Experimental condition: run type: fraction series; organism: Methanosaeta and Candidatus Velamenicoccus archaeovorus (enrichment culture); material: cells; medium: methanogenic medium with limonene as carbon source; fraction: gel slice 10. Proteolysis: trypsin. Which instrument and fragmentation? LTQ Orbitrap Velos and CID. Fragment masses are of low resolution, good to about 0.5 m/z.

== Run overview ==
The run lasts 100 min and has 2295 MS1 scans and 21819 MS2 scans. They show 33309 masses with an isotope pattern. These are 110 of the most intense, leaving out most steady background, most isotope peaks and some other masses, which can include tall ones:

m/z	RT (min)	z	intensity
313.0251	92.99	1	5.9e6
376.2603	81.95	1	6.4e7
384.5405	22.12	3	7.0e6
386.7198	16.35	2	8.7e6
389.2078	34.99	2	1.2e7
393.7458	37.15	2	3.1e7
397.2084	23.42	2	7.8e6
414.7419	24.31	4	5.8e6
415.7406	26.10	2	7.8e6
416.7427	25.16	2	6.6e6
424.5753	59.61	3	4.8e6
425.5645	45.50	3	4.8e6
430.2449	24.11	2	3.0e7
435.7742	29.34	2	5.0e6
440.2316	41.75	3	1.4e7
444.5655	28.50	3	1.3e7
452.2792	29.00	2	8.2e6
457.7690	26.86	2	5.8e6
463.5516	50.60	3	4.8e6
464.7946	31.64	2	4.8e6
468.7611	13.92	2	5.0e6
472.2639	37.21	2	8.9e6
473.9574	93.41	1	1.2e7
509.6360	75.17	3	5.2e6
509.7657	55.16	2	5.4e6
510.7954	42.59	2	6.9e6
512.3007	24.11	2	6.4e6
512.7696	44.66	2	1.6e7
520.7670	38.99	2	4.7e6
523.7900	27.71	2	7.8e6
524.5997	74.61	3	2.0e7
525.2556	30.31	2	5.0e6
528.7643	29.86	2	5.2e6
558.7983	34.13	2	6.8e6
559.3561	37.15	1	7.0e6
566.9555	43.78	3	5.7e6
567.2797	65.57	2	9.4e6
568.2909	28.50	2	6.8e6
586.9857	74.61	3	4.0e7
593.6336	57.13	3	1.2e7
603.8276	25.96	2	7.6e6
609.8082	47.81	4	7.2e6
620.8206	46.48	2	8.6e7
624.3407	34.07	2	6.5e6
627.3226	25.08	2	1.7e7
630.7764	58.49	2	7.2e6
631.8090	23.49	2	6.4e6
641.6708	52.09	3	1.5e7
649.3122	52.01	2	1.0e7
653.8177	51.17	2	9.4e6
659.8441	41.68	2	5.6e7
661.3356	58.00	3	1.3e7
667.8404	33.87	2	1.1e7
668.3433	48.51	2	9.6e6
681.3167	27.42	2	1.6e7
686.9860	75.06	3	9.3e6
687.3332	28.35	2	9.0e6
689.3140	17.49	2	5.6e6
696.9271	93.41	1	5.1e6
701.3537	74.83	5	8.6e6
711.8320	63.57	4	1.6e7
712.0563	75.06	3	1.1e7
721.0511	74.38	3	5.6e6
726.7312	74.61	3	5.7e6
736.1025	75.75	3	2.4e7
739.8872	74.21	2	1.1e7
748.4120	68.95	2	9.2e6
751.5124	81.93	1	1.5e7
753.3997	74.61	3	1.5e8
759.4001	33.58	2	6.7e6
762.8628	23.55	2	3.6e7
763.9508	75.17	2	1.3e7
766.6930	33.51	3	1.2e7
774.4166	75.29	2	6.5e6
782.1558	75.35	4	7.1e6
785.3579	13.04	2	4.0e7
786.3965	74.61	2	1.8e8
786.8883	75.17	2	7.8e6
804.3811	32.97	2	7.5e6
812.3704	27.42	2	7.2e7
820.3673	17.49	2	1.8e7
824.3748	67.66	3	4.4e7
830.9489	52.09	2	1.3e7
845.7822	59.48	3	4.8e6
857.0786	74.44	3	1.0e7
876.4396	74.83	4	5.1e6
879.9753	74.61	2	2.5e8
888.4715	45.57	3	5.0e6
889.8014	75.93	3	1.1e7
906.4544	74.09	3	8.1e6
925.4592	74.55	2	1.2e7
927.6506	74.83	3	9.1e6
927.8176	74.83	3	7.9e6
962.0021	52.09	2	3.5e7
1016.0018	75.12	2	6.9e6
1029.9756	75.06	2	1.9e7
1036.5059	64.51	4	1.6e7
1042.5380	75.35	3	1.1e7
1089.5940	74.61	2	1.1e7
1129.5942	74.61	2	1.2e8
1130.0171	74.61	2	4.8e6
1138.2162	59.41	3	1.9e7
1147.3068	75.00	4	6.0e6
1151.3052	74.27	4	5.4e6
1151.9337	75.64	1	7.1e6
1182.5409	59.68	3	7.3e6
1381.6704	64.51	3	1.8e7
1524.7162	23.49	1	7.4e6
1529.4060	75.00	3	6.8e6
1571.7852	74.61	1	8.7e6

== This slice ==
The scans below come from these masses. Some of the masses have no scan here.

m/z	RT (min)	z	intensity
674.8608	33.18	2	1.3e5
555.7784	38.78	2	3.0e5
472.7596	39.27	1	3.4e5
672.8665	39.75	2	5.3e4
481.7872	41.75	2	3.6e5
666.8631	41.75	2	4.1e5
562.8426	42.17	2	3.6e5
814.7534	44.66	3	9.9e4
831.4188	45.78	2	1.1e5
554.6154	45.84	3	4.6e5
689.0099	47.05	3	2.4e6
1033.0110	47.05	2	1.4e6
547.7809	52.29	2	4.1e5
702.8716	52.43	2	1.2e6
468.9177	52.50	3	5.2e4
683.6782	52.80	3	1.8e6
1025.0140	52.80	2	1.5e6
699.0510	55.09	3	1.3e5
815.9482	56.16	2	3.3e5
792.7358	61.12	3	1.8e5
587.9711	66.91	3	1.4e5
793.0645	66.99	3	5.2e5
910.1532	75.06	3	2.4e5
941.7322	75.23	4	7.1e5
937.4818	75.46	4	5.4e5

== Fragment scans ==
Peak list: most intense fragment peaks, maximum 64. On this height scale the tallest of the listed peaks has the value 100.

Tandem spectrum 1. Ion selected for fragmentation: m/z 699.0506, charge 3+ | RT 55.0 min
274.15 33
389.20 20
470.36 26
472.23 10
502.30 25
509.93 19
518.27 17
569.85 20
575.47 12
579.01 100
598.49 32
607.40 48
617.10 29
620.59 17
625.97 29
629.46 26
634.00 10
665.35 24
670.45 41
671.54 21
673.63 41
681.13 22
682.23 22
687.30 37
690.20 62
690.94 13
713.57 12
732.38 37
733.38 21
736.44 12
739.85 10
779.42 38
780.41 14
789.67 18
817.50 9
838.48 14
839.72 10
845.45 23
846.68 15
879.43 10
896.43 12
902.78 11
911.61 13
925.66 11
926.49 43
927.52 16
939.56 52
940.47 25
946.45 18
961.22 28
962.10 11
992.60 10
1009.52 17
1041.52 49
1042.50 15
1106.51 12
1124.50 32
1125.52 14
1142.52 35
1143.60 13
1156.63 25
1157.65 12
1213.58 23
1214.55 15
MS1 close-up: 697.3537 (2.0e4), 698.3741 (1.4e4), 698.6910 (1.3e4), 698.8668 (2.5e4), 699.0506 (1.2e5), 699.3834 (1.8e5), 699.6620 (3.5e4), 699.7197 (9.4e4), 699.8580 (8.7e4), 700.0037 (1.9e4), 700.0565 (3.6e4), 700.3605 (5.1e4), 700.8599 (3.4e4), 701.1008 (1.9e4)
Peptide candidates:
1. RIASIEPATPLTLDVDEVR	0.99
Assignments: 274.15 -> y2+, 470.36 -> b9++, 509.93 -> b10-H2O++, 518.27 -> y4+, 575.47 -> b11++, 579.01 -> y10++, 625.97 -> b12++, 629.46 -> y11++, 665.35 -> y12++, 670.45 -> b6+, 671.54 -> b6+ isotope, 673.63 -> b13-H2O++, 713.57 -> y13++, 732.38 -> y6+, 733.38 -> y6+ isotope, 739.85 -> b14++, 789.67 -> b15++, 838.48 -> b8+, 845.45 -> y7+, 911.61 -> b17++, 939.56 -> b9+, 940.47 -> b9+ isotope, 946.45 -> y8+, 961.22 -> b18++ or y18-H2O++, 1156.63 -> y10+, 1157.65 -> y10+ isotope

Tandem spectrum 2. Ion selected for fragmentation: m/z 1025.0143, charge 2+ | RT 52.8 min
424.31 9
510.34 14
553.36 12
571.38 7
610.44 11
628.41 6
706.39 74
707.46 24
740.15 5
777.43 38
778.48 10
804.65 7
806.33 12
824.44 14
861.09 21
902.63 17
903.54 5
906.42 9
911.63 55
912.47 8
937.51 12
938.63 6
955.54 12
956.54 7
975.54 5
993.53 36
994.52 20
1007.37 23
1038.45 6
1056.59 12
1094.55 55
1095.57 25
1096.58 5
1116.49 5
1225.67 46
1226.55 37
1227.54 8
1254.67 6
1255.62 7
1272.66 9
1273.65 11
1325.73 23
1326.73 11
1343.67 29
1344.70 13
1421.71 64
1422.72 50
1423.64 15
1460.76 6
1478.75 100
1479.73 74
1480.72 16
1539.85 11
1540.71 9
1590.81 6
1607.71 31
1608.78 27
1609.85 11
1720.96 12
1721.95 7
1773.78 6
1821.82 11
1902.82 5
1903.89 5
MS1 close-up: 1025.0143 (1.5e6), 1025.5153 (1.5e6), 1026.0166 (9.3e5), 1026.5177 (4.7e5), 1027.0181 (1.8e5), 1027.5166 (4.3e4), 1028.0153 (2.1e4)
Peptide candidates:
1. VQTLEGPVMTSEAPVSFEK	0.99
Assignments: 424.31 -> b4-H2O+, 510.34 -> y4+, 553.36 -> b5-H2O+, 571.38 -> b5+, 610.44 -> b6-H2O+, 628.41 -> b6+, 706.39 -> y6+, 740.15 -> y14++, 777.43 -> y7+, 778.48 -> y7+ isotope, 804.65 -> y15++, 806.33 -> b8-H2O+, 824.44 -> b8+, 861.09 -> y16++, 902.63 -> y17-H2O++, 906.42 -> y8+, 911.63 -> y17++, 937.51 -> b9-H2O+, 938.63 -> b9-H2O+ isotope, 955.54 -> b9+, 956.54 -> b9+ isotope, 993.53 -> y9+, 994.52 -> y9+ isotope, 1038.45 -> b10-H2O+, 1056.59 -> b10+, 1094.55 -> y10+, 1095.57 -> y10+ isotope, 1225.67 -> y11+, 1226.55 -> y11+ isotope, 1254.67 -> b12-H2O+, 1255.62 -> b12-NH3+, 1272.66 -> b12+, 1325.73 -> b13-H2O+, 1326.73 -> b13-H2O+ isotope, 1343.67 -> b13+, 1344.70 -> b13+ isotope, 1421.71 -> y13+, 1422.72 -> y13+ isotope, 1460.76 -> y14-H2O+, 1478.75 -> y14+, 1479.73 -> y14+ isotope, 1539.85 -> b15+, 1540.71 -> b15+ isotope, 1590.81 -> y15-NH3+, 1607.71 -> y15+, 1720.96 -> y16+, 1721.95 -> y16+ isotope, 1773.78 -> b17+, 1821.82 -> y17+, 1902.82 -> b18+, 1903.89 -> b18+ isotope

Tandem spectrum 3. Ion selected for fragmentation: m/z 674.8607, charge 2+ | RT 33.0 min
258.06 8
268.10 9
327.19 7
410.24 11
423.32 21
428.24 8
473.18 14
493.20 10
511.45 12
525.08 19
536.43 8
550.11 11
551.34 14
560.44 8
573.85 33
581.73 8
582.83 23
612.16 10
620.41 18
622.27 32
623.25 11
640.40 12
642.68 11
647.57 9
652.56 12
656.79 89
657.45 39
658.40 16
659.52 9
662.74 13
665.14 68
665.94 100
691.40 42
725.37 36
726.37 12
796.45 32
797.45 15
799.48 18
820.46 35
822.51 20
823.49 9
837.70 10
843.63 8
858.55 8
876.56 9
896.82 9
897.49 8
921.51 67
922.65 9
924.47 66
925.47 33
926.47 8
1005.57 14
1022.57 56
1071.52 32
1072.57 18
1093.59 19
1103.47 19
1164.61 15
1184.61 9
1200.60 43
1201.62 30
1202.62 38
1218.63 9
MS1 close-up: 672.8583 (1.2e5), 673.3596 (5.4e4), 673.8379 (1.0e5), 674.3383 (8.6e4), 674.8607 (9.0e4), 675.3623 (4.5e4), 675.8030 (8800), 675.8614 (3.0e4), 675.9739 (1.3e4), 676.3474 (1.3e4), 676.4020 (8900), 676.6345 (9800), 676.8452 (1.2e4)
Peptide candidates:
1. IAAATTEAM[Oxidation]NLVK	0.99
Assignments: 327.19 -> b4+, 410.24 -> b5-H2O+, 428.24 -> b5+, 582.83 -> y11++, 620.41 -> y5+, 640.40 -> b7-H2O+, 665.94 -> parent-H2O++, 691.40 -> y6+, 820.46 -> y7+, 858.55 -> b9-H2O+, 876.56 -> b9+, 921.51 -> y8+, 922.65 -> y8+ isotope, 1022.57 -> y9+, 1093.59 -> y10+, 1103.47 -> b11+, 1164.61 -> y11+, 1184.61 -> b12-H2O+, 1202.62 -> b12+, 1218.63 -> y12-NH3+

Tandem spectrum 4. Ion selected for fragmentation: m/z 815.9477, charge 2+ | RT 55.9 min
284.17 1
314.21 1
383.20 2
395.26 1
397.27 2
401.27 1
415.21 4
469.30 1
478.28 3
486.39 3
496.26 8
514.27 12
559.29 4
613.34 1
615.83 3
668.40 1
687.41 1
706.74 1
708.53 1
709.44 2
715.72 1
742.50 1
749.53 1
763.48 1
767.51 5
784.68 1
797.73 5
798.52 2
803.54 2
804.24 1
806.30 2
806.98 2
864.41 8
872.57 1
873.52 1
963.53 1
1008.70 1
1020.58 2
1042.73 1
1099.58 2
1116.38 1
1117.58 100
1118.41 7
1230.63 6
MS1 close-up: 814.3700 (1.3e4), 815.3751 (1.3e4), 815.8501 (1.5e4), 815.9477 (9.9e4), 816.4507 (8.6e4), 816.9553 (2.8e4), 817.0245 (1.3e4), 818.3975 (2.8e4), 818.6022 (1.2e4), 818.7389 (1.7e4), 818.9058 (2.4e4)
Peptide candidates:
1. VTSLLPGVTDTELTGK	0.50
2. VTSILPGVTDTELTGK	0.40
The sequence fits with Ile and with Leu.
Assignments under the best match: 383.20 -> b4-H2O+, 486.39 -> a5+, 496.26 -> b5-H2O+, 514.27 -> b5+, 559.29 -> y11++, 615.83 -> y12++, 767.51 -> b8+, 806.98 -> parent-H2O++, 864.41 -> y8+, 1020.58 -> y10+, 1117.58 -> y11+, 1118.41 -> y11+ isotope, 1230.63 -> y12+

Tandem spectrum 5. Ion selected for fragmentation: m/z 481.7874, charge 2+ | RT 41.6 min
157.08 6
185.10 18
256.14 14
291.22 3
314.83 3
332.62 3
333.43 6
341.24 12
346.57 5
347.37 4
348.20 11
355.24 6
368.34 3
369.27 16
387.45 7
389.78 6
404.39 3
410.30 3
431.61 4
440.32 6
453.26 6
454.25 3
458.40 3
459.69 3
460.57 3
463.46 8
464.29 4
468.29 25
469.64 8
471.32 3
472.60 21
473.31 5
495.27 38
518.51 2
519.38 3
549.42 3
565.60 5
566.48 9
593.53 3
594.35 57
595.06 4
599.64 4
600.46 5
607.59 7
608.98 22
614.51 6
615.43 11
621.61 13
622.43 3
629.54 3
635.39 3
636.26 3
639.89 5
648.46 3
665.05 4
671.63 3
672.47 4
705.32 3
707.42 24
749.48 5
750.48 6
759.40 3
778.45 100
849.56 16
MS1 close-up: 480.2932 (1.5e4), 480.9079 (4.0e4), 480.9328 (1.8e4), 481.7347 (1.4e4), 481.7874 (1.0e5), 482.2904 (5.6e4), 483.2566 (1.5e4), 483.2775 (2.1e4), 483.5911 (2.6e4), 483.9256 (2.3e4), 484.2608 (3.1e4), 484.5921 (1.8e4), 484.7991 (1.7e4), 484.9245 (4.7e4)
Peptide candidates:
1. IAALVFGSGK	0.99
Assignments: 157.08 -> a2+, 185.10 -> b2+, 256.14 -> b3+, 291.22 -> y3+, 341.24 -> a4+, 348.20 -> y4+, 369.27 -> b4+, 440.32 -> a5+, 468.29 -> b5+, 472.60 -> parent-H2O++, 495.27 -> y5+, 594.35 -> y6+, 615.43 -> b6+, 672.47 -> b7+, 707.42 -> y7+, 759.40 -> b8+, 778.45 -> y8+, 849.56 -> y9+

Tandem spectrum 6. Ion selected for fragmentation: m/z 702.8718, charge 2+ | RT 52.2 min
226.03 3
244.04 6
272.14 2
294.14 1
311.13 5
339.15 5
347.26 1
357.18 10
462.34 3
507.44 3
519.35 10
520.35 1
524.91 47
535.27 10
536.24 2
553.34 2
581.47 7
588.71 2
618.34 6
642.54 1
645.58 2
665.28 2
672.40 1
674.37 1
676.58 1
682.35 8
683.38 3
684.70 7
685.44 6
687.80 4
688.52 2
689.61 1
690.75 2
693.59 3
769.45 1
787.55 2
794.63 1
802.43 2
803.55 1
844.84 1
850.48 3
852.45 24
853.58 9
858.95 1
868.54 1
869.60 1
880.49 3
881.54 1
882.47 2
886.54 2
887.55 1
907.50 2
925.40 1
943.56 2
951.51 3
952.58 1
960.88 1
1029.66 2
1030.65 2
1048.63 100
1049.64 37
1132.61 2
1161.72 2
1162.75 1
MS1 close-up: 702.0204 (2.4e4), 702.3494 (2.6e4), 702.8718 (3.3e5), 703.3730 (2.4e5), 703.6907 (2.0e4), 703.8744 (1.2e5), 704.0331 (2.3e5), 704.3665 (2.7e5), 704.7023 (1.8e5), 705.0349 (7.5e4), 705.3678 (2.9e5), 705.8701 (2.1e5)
Peptide candidates:
1. ENIPVFSVGDTVK	0.99
Assignments: 226.03 -> b2-H2O+, 244.04 -> b2+, 339.15 -> b3-H2O+, 357.18 -> b3+, 462.34 -> y4+, 519.35 -> y5+, 520.35 -> y5+ isotope, 524.91 -> y10++, 535.27 -> b5-H2O+, 581.47 -> y11++, 618.34 -> y6+, 682.35 -> b6-H2O+, 852.45 -> y8+, 853.58 -> y8+ isotope, 886.54 -> b8+, 887.55 -> b8+ isotope, 951.51 -> y9+, 952.58 -> y9+ isotope, 1048.63 -> y10+, 1049.64 -> y10+ isotope, 1161.72 -> y11+, 1162.75 -> y11+ isotope

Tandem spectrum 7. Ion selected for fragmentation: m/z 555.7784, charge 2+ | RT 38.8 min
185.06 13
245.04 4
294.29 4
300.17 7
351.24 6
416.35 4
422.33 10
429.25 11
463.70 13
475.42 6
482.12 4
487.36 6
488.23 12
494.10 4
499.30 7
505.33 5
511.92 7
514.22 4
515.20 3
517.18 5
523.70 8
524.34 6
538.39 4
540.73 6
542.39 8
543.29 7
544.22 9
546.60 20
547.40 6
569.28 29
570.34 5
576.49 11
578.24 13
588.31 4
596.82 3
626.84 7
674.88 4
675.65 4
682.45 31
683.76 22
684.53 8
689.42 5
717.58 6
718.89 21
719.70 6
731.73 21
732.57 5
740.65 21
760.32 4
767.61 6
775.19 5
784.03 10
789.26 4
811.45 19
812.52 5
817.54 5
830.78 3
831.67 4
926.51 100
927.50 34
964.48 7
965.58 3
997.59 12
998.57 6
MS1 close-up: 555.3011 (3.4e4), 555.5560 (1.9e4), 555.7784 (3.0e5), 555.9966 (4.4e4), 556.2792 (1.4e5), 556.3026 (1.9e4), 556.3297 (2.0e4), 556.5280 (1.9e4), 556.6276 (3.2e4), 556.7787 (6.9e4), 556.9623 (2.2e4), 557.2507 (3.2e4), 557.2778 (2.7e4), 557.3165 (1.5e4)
Peptide candidates:
1. LADEIM[Oxidation]AGFK	0.99
Assignments: 185.06 -> b2+, 294.29 -> y2+, 300.17 -> b3+, 351.24 -> y3+, 422.33 -> y4+, 429.25 -> b4+, 463.70 -> y8++, 499.30 -> y9++, 524.34 -> b5-H2O+, 542.39 -> b5+, 546.60 -> parent-H2O++, 569.28 -> y5+, 570.34 -> y5+ isotope, 682.45 -> y6+, 689.42 -> b6+, 760.32 -> b7+, 811.45 -> y7+, 812.52 -> y7+ isotope, 817.54 -> b8+, 926.51 -> y8+, 927.50 -> y8+ isotope, 964.48 -> b9+, 965.58 -> b9+ isotope, 997.59 -> y9+, 998.57 -> y9+ isotope

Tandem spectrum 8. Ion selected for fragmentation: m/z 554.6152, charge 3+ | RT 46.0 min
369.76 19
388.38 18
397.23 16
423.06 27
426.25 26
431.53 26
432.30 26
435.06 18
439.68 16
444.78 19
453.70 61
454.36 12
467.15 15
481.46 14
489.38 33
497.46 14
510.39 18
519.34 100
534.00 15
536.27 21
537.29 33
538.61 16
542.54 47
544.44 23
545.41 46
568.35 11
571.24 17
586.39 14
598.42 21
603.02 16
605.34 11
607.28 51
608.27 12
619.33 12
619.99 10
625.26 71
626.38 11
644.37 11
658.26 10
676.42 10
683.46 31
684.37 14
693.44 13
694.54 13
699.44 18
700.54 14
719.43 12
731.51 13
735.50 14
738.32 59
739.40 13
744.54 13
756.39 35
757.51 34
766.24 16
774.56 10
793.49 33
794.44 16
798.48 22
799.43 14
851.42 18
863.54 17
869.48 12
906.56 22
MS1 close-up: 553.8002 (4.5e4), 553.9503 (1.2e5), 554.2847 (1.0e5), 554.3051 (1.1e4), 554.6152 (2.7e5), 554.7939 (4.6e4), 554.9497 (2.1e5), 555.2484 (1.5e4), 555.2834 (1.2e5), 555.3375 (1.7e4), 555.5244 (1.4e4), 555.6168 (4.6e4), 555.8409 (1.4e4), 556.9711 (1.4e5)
Peptide candidates:
1. GHVLGETVLMGTYER	0.99
Assignments: 397.23 -> b8++, 453.70 -> b9++, 467.15 -> y3+, 519.34 -> b10++, 568.35 -> y4+, 598.42 -> b12++, 625.26 -> y5+, 626.38 -> y5+ isotope, 744.54 -> b14++, 756.39 -> y6+, 793.49 -> b8+, 794.44 -> b8+ isotope, 869.48 -> y7+, 906.56 -> b9+

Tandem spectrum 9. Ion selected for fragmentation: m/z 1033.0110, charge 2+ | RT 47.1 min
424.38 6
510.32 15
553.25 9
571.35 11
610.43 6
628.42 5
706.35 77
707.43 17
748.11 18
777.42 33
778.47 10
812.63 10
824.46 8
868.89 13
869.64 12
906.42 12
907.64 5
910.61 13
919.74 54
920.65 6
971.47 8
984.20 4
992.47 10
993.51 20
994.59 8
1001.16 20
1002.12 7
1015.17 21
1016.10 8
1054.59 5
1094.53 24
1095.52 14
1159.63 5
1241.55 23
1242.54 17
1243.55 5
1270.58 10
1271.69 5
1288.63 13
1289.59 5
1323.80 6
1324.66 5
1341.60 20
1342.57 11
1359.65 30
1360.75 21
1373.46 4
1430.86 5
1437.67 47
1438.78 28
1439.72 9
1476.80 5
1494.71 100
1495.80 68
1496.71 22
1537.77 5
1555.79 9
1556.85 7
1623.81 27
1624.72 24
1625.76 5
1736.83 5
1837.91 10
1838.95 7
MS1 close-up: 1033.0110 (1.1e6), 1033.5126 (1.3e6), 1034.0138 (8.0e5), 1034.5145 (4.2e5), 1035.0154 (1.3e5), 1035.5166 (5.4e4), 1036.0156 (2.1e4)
Against scan 2, the neutral mass is about 15.99 Da heavier. Shared peaks include that scan's b6+, b8+, y4+, y6+, y7+, y8+, y9+ and y10+. Moved by the same mass: scan 2's b9+ to 971.47, b12+ to 1288.63, b13+ to 1359.65, b15+ to 1555.79, y11+ to 1241.55.
Peptide candidates:
1. VQTLEGPVM[Oxidation]TSEAPVSFEK	0.99
Assignments: 424.38 -> b4-H2O+, 510.32 -> y4+, 553.25 -> b5-H2O+, 571.35 -> b5+, 610.43 -> b6-H2O+, 628.42 -> b6+, 706.35 -> y6+, 748.11 -> y14++, 777.42 -> y7+, 778.47 -> y7+ isotope, 812.63 -> y15++, 824.46 -> b8+, 868.89 -> y16++, 906.42 -> y8+, 910.61 -> y17-H2O++, 919.74 -> y17++, 971.47 -> b9+, 993.51 -> y9+, 994.59 -> y9+ isotope, 1054.59 -> b10-H2O+, 1094.53 -> y10+, 1095.52 -> y10+ isotope, 1159.63 -> b11+, 1241.55 -> y11+, 1242.54 -> y11+ isotope, 1270.58 -> b12-H2O+, 1288.63 -> b12+, 1289.59 -> b12+ isotope, 1341.60 -> b13-H2O+, 1359.65 -> b13+, 1360.75 -> b13+ isotope, 1437.67 -> y13+, 1438.78 -> y13+ isotope, 1476.80 -> y14-H2O+, 1494.71 -> y14+, 1495.80 -> y14+ isotope, 1537.77 -> b15-H2O+, 1555.79 -> b15+, 1556.85 -> b15+ isotope, 1623.81 -> y15+, 1624.72 -> y15+ isotope, 1736.83 -> y16+, 1837.91 -> y17+, 1838.95 -> y17+ isotope

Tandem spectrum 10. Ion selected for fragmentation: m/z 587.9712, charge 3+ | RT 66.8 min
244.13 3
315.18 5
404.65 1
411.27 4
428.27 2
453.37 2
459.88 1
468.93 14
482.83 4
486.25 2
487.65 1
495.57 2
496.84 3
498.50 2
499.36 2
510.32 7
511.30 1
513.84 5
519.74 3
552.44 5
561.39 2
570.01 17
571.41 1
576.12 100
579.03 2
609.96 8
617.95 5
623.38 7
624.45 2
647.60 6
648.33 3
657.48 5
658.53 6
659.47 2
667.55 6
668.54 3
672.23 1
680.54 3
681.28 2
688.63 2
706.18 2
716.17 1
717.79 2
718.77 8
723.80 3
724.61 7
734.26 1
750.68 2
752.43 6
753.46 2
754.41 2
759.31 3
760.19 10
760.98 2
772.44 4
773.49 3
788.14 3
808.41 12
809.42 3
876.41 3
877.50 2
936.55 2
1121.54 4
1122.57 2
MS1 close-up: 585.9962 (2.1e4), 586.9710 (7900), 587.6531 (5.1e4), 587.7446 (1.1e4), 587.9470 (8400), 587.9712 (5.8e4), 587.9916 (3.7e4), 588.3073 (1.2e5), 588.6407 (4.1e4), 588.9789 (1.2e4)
Peptide candidates:
1. EIALHFDPSELVTYK	0.95
Assignments: 411.27 -> y3+, 468.93 -> y8++, 510.32 -> y4+, 511.30 -> y4+ isotope, 570.01 -> b10++, 623.38 -> y5+, 624.45 -> y5+ isotope, 752.43 -> y6+, 753.46 -> y6+ isotope, 760.19 -> y13++, 936.55 -> y8+, 1121.54 -> b10-H2O+, 1122.57 -> b10-H2O+ isotope

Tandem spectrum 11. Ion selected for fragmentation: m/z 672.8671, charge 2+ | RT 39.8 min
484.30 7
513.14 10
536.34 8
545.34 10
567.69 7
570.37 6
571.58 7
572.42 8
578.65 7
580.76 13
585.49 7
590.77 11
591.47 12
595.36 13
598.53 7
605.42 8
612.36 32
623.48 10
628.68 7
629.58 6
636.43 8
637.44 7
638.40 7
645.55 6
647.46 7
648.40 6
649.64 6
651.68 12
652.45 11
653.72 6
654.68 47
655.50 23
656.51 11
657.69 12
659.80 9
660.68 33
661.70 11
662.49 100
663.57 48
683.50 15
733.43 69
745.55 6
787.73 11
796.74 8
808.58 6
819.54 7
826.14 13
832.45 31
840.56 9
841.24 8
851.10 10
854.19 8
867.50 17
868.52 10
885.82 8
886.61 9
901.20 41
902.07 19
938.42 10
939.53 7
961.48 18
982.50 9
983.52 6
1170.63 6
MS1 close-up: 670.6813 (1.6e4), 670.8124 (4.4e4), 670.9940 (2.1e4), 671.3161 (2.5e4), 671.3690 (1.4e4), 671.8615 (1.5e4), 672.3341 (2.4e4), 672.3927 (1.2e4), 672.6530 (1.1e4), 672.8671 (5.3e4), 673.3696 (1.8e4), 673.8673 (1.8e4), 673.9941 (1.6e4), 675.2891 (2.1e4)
Peptide candidates:
1. ALAQEVAPYNIR	0.99
Assignments: 513.14 -> b5+, 545.34 -> y9++, 580.76 -> y10++, 595.36 -> b6-NH3+, 612.36 -> b6+, 662.49 -> y5+, 663.57 -> y5+ isotope, 683.50 -> b7+, 733.43 -> y6+, 832.45 -> y7+, 961.48 -> y8+, 1170.63 -> b11+

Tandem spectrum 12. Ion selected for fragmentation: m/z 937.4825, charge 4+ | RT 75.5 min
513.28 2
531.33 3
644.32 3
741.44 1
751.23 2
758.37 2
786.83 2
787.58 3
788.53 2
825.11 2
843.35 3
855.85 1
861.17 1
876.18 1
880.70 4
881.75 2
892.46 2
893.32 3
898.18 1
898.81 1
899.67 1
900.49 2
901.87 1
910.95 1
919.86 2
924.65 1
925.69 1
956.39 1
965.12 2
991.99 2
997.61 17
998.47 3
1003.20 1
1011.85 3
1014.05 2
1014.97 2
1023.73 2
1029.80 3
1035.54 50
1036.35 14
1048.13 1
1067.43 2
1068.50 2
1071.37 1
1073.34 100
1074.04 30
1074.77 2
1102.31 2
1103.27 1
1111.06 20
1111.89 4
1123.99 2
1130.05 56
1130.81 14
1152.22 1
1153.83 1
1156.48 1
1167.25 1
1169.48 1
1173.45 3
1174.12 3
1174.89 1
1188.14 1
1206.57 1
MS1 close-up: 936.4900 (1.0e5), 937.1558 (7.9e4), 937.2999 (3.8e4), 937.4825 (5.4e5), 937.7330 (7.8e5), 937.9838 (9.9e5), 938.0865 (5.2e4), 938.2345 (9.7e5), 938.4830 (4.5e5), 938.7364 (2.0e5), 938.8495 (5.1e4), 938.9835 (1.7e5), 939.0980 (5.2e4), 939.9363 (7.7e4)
Peptide candidates:
1. GGDMGIINPAEQFDKFNEVIATLDAGAVSPIFKGPK	0.90
Assignments: 531.33 -> b6+, 644.32 -> b7+, 758.37 -> b8+, 787.58 -> b15++, 997.61 -> y28+++, 1014.05 -> y20++, 1035.54 -> y29+++, 1073.34 -> y30+++, 1111.06 -> y31+++, 1130.05 -> y32+++, 1173.45 -> y33+++

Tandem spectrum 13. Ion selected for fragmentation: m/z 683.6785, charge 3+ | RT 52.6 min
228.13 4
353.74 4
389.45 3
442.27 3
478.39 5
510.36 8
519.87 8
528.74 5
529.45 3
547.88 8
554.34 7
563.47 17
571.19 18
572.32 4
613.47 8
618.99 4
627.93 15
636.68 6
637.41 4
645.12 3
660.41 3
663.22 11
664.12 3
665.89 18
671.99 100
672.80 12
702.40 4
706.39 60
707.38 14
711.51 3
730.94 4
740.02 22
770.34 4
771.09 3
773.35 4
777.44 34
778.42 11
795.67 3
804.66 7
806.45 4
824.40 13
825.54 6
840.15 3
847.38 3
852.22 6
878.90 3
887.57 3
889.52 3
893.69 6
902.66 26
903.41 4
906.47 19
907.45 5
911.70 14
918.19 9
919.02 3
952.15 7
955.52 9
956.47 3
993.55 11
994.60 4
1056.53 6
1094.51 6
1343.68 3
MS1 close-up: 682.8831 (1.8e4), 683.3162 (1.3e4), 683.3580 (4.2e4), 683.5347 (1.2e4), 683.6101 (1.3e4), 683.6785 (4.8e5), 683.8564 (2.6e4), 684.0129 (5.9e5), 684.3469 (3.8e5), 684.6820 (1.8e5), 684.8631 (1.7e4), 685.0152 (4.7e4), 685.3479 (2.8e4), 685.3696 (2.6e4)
Same neutral mass as scan 2, in a different charge state and at about the same time. Shared peaks include that scan's y4+, y6+, y7+, y8+, y9+, y10+, y14++ and y17++.
Peptide candidates:
1. VQTLEGPVMTSEAPVSFEK	0.99
Assignments: 228.13 -> b2+, 353.74 -> y6++, 389.45 -> y7++, 442.27 -> b4+, 478.39 -> b9++, 510.36 -> y4+, 519.87 -> b10-H2O++, 528.74 -> b10++, 547.88 -> y10++, 554.34 -> b5-NH3+, 563.47 -> b11-H2O++, 571.19 -> b5+, 613.47 -> y11++, 627.93 -> b12-H2O++, 663.22 -> y12++ or b13-H2O++, 671.99 -> b13++, 706.39 -> y6+, 711.51 -> y13++, 740.02 -> y14++, 777.44 -> y7+, 778.42 -> y7+ isotope, 806.45 -> b8-H2O+, 824.40 -> b8+, 825.54 -> b8+ isotope, 887.57 -> b17++, 889.52 -> y8-NH3+, 902.66 -> y17-H2O++, 906.47 -> y8+, 907.45 -> y8+ isotope, 911.70 -> y17++, 952.15 -> b18++, 955.52 -> b9+, 956.47 -> b9+ isotope, 993.55 -> y9+, 994.60 -> y9+ isotope, 1056.53 -> b10+, 1094.51 -> y10+, 1343.68 -> b13+

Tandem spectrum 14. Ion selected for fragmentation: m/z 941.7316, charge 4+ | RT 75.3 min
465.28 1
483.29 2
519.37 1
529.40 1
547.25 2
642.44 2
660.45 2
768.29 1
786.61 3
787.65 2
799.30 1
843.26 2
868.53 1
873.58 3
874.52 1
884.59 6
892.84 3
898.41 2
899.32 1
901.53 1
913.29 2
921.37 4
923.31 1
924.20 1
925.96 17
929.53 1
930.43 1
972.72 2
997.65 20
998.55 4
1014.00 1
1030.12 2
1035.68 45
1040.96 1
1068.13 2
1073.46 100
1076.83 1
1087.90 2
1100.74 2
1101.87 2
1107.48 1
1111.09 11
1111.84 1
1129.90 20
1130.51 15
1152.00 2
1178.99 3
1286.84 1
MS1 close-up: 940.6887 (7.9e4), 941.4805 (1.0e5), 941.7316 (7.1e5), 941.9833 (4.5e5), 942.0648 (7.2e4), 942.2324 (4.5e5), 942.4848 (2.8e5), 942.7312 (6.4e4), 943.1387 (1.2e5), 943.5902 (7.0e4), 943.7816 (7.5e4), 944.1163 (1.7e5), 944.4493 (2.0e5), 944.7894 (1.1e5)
Peptide candidates:
1. GGDM[Oxidation]GIINPAEQFDKFNEVIATLDAGAVSPIFKGPK as its M+1 isotope	0.95
Assignments: 547.25 -> b6+, 786.61 -> y7+, 787.65 -> y7+ isotope, 843.26 -> y17++, 873.58 -> y8+, 874.52 -> y8+ isotope, 892.84 -> y18++, 898.41 -> y25+++, 925.96 -> b17++, 997.65 -> y28+++, 1035.68 -> y29+++, 1111.09 -> y31+++, 1129.90 -> y32+++, 1178.99 -> y33+++

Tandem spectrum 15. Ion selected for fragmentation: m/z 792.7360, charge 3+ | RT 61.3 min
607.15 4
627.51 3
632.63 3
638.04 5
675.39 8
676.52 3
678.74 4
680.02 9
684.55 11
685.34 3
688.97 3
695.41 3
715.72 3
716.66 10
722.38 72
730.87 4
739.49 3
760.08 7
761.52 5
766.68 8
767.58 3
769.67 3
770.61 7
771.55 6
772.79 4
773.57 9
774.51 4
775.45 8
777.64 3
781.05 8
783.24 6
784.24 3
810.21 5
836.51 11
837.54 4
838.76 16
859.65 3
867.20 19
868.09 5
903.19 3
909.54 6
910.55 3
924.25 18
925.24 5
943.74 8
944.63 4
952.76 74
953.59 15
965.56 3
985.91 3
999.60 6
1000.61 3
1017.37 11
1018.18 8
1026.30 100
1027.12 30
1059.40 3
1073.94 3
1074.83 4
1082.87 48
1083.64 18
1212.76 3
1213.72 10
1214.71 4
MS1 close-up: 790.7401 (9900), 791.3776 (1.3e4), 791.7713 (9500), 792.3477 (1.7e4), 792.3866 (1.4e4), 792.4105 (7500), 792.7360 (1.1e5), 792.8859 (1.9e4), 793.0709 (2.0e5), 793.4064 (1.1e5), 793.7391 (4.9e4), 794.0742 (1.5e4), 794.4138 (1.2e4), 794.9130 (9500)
Peptide candidates:
1. VLIFGNGGSAADSQHFATELVSR	0.99
Assignments: 684.55 -> y20+++ or b7-NH3+, 730.87 -> y13++, 775.45 -> y7+, 838.76 -> y16++, 867.20 -> y17++, 924.25 -> y18++, 952.76 -> y19++, 1026.30 -> y20++, 1082.87 -> y21++

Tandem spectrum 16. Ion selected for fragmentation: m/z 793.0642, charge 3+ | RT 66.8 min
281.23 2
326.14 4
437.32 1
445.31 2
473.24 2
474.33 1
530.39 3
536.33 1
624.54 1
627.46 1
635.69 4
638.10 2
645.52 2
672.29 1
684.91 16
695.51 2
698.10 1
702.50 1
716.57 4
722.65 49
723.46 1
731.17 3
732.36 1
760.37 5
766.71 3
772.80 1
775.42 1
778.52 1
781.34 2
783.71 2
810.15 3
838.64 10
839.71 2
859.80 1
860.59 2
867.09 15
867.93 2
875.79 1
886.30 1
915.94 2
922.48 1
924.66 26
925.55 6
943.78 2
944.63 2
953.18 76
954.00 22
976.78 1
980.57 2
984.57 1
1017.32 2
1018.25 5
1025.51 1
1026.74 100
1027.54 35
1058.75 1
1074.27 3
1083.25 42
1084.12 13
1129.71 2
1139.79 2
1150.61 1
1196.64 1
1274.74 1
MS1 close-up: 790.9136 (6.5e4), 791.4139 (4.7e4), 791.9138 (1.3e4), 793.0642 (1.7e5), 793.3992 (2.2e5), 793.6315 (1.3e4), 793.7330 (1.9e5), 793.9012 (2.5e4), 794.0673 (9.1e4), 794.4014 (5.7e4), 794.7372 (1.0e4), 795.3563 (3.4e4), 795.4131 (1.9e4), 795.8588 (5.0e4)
Compared with scan 15, the neutral mass is about 0.98 Da heavier. Shared peaks include that scan's y13++, y16++, y17++, y18++, y19++, y20++ and y21++.
Peptide candidates:
1. VLIFGN[Deamidated]GGSAADSQHFATELVSR	0.98
Assignments: 326.14 -> b3+, 473.24 -> b4+, 635.69 -> y19+++, 638.10 -> y11++, 684.91 -> y20+++, 722.65 -> y21+++, 731.17 -> y13++, 760.37 -> y22+++, 766.71 -> y14++, 810.15 -> y15++, 838.64 -> y16++, 867.09 -> y17++, 924.66 -> y18++, 953.18 -> y19++, 1026.74 -> y20++, 1083.25 -> y21++

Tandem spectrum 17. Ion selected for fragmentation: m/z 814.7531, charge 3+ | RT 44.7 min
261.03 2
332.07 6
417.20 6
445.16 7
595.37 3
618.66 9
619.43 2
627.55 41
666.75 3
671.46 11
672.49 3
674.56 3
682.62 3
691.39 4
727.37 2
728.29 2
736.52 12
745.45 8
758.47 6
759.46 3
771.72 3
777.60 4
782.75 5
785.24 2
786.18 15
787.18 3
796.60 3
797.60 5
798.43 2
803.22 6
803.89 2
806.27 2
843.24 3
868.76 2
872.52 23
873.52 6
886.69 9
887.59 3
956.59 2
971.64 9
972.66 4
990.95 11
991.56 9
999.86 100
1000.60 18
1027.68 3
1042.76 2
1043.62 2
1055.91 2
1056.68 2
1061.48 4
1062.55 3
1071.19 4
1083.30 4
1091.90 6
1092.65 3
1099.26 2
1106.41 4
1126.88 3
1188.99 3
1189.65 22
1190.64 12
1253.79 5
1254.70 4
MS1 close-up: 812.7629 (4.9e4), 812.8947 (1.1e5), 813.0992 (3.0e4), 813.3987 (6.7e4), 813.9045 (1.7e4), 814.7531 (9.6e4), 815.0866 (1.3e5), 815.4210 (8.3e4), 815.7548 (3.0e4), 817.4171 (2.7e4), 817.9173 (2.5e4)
Peptide candidates:
1. MEAIPEKYVQPNAVNSPSLAAGR	0.99
Assignments: 261.03 -> b2+, 332.07 -> b3+, 445.16 -> b4+, 595.37 -> b10++, 618.66 -> y13-H2O++, 627.55 -> y13++, 671.46 -> y7+ or b6+, 691.39 -> y14++, 736.52 -> b13++, 758.47 -> y8+, 759.46 -> y8+ isotope, 786.18 -> b14++, 843.24 -> b15++, 872.52 -> y9+, 873.52 -> y9+ isotope, 886.69 -> y17++ or b16++, 971.64 -> y10+, 972.66 -> y10+ isotope, 990.95 -> y19-H2O++ or y19-NH3++, 999.86 -> y19++, 1042.76 -> y11+, 1091.90 -> y21++, 1106.41 -> b21++, 1189.65 -> b10+, 1190.64 -> b10+ isotope, 1253.79 -> y13+, 1254.70 -> y13+ isotope

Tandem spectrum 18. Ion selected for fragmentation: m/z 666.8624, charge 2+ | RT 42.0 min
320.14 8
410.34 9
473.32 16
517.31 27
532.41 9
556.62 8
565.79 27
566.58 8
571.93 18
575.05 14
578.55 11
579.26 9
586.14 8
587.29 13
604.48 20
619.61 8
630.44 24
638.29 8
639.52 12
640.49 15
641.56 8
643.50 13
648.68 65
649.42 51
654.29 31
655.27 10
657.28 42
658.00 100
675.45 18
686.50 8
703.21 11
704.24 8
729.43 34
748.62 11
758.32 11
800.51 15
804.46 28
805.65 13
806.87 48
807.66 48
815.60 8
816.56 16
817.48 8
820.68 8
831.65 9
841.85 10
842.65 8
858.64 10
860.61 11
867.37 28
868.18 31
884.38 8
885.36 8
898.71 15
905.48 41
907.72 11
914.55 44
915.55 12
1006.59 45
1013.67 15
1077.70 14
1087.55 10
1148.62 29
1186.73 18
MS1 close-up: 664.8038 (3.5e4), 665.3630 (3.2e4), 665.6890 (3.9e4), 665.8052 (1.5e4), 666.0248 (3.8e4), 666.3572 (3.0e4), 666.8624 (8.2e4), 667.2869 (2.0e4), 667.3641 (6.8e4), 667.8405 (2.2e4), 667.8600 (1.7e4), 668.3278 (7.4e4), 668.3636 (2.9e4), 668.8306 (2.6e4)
Compared with scan 3, this peptide measures about 16.00 Da lighter. Shifted by that mass: that scan's b11+ to 1087.55, b12+ to 1186.73, y5+ to 604.48, y6+ to 675.45, y7+ to 804.46.
Peptide candidates:
1. IAAATTEAMNLVK	0.99
Assignments: 410.34 -> b5-H2O+, 473.32 -> y4+, 575.05 -> y11++, 604.48 -> y5+, 658.00 -> parent-H2O++, 675.45 -> y6+, 729.43 -> b8+, 804.46 -> y7+, 805.65 -> y7+ isotope, 905.48 -> y8+, 1006.59 -> y9+, 1077.70 -> y10+, 1087.55 -> b11+, 1148.62 -> y11+, 1186.73 -> b12+

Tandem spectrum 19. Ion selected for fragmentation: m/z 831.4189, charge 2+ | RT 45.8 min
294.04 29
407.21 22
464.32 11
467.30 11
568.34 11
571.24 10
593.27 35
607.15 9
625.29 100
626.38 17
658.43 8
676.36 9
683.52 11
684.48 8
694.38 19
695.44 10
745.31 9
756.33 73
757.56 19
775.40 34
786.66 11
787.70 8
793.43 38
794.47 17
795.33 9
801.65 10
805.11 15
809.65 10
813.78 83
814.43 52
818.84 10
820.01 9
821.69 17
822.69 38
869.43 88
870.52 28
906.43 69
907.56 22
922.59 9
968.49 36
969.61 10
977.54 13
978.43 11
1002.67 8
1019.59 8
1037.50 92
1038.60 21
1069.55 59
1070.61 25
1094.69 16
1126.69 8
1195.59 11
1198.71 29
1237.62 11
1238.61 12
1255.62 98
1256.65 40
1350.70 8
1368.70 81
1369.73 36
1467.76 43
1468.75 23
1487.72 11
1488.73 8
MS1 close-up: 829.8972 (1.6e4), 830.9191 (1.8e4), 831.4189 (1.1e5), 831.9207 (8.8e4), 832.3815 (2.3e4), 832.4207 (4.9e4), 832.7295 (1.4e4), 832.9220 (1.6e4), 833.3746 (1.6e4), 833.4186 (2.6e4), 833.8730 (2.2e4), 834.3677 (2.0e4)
The same neutral mass as scan 8, at another charge and at about the same time. Shared peaks include that scan's b8+, b9+, y3+, y4+, y5+, y6+ and y7+.
Peptide candidates:
1. GHVLGETVLMGTYER	0.99
Assignments: 294.04 -> b3+, 407.21 -> b4+, 464.32 -> b5+, 467.30 -> y3+, 568.34 -> y4+, 593.27 -> b6+, 625.29 -> y5+, 626.38 -> y5+ isotope, 676.36 -> b7-H2O+, 694.38 -> b7+, 695.44 -> b7+ isotope, 756.33 -> y6+, 775.40 -> b8-H2O+, 793.43 -> b8+, 794.47 -> b8+ isotope, 822.69 -> parent-H2O++, 869.43 -> y7+, 870.52 -> y7+ isotope, 906.43 -> b9+, 907.56 -> b9+ isotope, 968.49 -> y8+, 969.61 -> y8+ isotope, 1019.59 -> b10-H2O+, 1037.50 -> b10+, 1038.60 -> b10+ isotope, 1069.55 -> y9+, 1070.61 -> y9+ isotope, 1094.69 -> b11+, 1195.59 -> b12+, 1198.71 -> y10+, 1237.62 -> y11-H2O+, 1238.61 -> y11-NH3+, 1255.62 -> y11+, 1256.65 -> y11+ isotope, 1350.70 -> y12-H2O+, 1368.70 -> y12+, 1369.73 -> y12+ isotope, 1467.76 -> y13+, 1468.75 -> y13+ isotope, 1487.72 -> b14+, 1488.73 -> b14+ isotope

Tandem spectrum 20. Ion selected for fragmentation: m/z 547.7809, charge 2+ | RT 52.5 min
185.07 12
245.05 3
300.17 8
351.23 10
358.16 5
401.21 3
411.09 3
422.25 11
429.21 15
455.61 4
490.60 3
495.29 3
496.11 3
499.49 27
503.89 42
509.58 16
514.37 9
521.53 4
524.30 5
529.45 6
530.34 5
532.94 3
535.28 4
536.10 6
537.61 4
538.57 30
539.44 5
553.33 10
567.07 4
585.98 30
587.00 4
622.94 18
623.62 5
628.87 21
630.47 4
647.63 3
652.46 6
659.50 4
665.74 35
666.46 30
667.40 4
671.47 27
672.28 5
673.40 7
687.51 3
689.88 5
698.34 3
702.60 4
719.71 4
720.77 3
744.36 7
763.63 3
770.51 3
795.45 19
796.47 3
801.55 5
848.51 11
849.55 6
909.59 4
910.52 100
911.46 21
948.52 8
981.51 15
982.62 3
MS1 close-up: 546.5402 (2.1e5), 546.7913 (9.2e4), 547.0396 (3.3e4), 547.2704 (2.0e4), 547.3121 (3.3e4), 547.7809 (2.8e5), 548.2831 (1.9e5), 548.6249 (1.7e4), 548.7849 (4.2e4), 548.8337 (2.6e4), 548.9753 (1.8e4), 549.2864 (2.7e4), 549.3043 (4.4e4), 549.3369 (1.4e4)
Relative to scan 7, the neutral mass is about 16.00 Da lighter. Recurring here: that scan's b2+, b3+, b4+, y3+ and y4+. Shifted by that mass: that scan's b6+ to 673.40, b7+ to 744.36, b8+ to 801.55, b9+ to 948.52, y5+ to 553.33.
Peptide candidates:
1. LADEIMAGFK	0.99
Assignments: 185.07 -> b2+, 300.17 -> b3+, 351.23 -> y3+, 401.21 -> a4+, 422.25 -> y4+, 429.21 -> b4+, 514.37 -> a5+, 524.30 -> b5-H2O+, 535.28 -> y5-H2O+, 538.57 -> parent-H2O++, 553.33 -> y5+, 666.46 -> y6+, 667.40 -> y6+ isotope, 673.40 -> b6+, 744.36 -> b7+, 795.45 -> y7+, 796.47 -> y7+ isotope, 801.55 -> b8+, 910.52 -> y8+, 911.46 -> y8+ isotope, 948.52 -> b9+, 981.51 -> y9+, 982.62 -> y9+ isotope

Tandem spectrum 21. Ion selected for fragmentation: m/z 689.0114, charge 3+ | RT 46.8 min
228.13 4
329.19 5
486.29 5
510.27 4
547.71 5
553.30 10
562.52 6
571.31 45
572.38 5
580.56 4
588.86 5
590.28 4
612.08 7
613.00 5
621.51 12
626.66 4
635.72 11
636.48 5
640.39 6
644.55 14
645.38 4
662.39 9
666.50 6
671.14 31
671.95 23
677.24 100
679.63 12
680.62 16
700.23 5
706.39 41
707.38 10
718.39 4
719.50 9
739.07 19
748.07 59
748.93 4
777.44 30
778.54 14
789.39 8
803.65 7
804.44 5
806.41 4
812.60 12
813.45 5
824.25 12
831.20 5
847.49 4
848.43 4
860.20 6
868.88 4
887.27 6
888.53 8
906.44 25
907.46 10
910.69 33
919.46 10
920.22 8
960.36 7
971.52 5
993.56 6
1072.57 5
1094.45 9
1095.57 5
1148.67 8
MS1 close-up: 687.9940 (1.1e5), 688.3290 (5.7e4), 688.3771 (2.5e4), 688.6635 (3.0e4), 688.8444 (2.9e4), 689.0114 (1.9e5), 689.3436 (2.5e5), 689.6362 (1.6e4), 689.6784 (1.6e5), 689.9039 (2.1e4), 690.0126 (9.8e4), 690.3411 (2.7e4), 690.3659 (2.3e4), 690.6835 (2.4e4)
Same neutral mass as scan 9, in a different charge state and at about the same time. Shared peaks include that scan's y7+, y8+, y9+, y10+, y14++, y15++, y16++ and y17++.
Peptide candidates:
1. VQTLEGPVM[Oxidation]TSEAPVSFEK	0.99
Assignments: 228.13 -> b2+, 329.19 -> b3+, 486.29 -> b9++, 510.27 -> y4+, 547.71 -> y10++, 553.30 -> b5-H2O+, 571.31 -> b5+, 572.38 -> b5+ isotope, 621.51 -> y11++, 635.72 -> b12-H2O++, 671.14 -> y12++, 680.62 -> b13++, 706.39 -> y6+, 719.50 -> y13++, 739.07 -> y14-H2O++, 748.07 -> y14++, 777.44 -> y7+, 806.41 -> b8-H2O+, 812.60 -> y15++, 868.88 -> y16++, 888.53 -> y8-H2O+, 906.44 -> y8+, 907.46 -> y8+ isotope, 919.46 -> y17++, 971.52 -> b9+, 993.56 -> y9+, 1072.57 -> b10+, 1094.45 -> y10+, 1095.57 -> y10+ isotope

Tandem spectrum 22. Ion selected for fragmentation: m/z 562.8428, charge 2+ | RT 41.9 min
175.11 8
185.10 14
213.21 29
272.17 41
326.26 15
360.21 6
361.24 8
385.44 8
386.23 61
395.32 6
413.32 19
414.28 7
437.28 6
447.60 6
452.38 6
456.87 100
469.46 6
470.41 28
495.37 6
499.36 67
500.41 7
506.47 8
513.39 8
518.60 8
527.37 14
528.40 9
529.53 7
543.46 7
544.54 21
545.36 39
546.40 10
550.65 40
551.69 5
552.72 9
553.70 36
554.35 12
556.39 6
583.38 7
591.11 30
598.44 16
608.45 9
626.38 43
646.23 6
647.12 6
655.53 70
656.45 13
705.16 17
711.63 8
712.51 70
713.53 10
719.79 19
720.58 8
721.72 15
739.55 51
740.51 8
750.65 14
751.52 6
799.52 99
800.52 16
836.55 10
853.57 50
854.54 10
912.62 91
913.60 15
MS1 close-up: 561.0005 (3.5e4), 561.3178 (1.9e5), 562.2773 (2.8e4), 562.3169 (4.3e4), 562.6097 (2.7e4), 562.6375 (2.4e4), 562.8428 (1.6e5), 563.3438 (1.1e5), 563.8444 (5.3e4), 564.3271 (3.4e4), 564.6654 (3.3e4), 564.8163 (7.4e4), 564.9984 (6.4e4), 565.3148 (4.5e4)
Peptide candidates:
1. LVISGGVLNPR	0.99
Assignments: 175.11 -> y1+, 213.21 -> b2+, 272.17 -> y2+, 326.26 -> b3+, 385.44 -> a4+, 386.23 -> y3+, 395.32 -> b4-H2O+, 413.32 -> b4+, 414.28 -> b4+ isotope, 452.38 -> b5-H2O+, 456.87 -> y9++, 470.41 -> b5+, 499.36 -> y4+, 500.41 -> y4+ isotope, 506.47 -> y10++, 527.37 -> b6+, 553.70 -> parent-H2O++, 598.44 -> y5+, 608.45 -> b7-H2O+, 626.38 -> b7+, 655.53 -> y6+, 656.45 -> y6+ isotope, 712.51 -> y7+, 713.53 -> y7+ isotope, 739.55 -> b8+, 740.51 -> b8+ isotope, 799.52 -> y8+, 800.52 -> y8+ isotope, 836.55 -> b9-NH3+, 853.57 -> b9+, 854.54 -> b9+ isotope, 912.62 -> y9+, 913.60 -> y9+ isotope

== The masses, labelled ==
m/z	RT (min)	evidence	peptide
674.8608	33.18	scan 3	IAAATTEAM[Oxidation]NLVK
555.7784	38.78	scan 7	LADEIM[Oxidation]AGFK
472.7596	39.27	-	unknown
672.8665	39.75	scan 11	ALAQEVAPYNIR
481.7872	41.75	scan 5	IAALVFGSGK
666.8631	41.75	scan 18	IAAATTEAMNLVK
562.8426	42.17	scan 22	LVISGGVLNPR
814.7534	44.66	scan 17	MEAIPEKYVQPNAVNSPSLAAGR
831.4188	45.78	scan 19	GHVLGETVLMGTYER
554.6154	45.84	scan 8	GHVLGETVLMGTYER
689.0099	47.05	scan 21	VQTLEGPVM[Oxidation]TSEAPVSFEK
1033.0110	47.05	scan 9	VQTLEGPVM[Oxidation]TSEAPVSFEK
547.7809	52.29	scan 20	LADEIMAGFK
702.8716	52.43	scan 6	ENIPVFSVGDTVK
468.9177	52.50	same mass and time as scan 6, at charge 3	ENIPVFSVGDTVK
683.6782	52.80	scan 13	VQTLEGPVMTSEAPVSFEK
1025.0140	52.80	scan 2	VQTLEGPVMTSEAPVSFEK
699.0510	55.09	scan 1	RIASIEPATPLTLDVDEVR
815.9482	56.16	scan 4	VTSLLPGVTDTELTGK (I or L uncertain)
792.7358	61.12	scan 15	VLIFGNGGSAADSQHFATELVSR
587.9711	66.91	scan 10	EIALHFDPSELVTYK
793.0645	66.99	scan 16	VLIFGN[Deamidated]GGSAADSQHFATELVSR
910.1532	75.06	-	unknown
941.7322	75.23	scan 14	GGDM[Oxidation]GIINPAEQFDKFNEVIATLDAGAVSPIFKGPK as its M+1 isotope
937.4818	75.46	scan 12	GGDMGIINPAEQFDKFNEVIATLDAGAVSPIFKGPK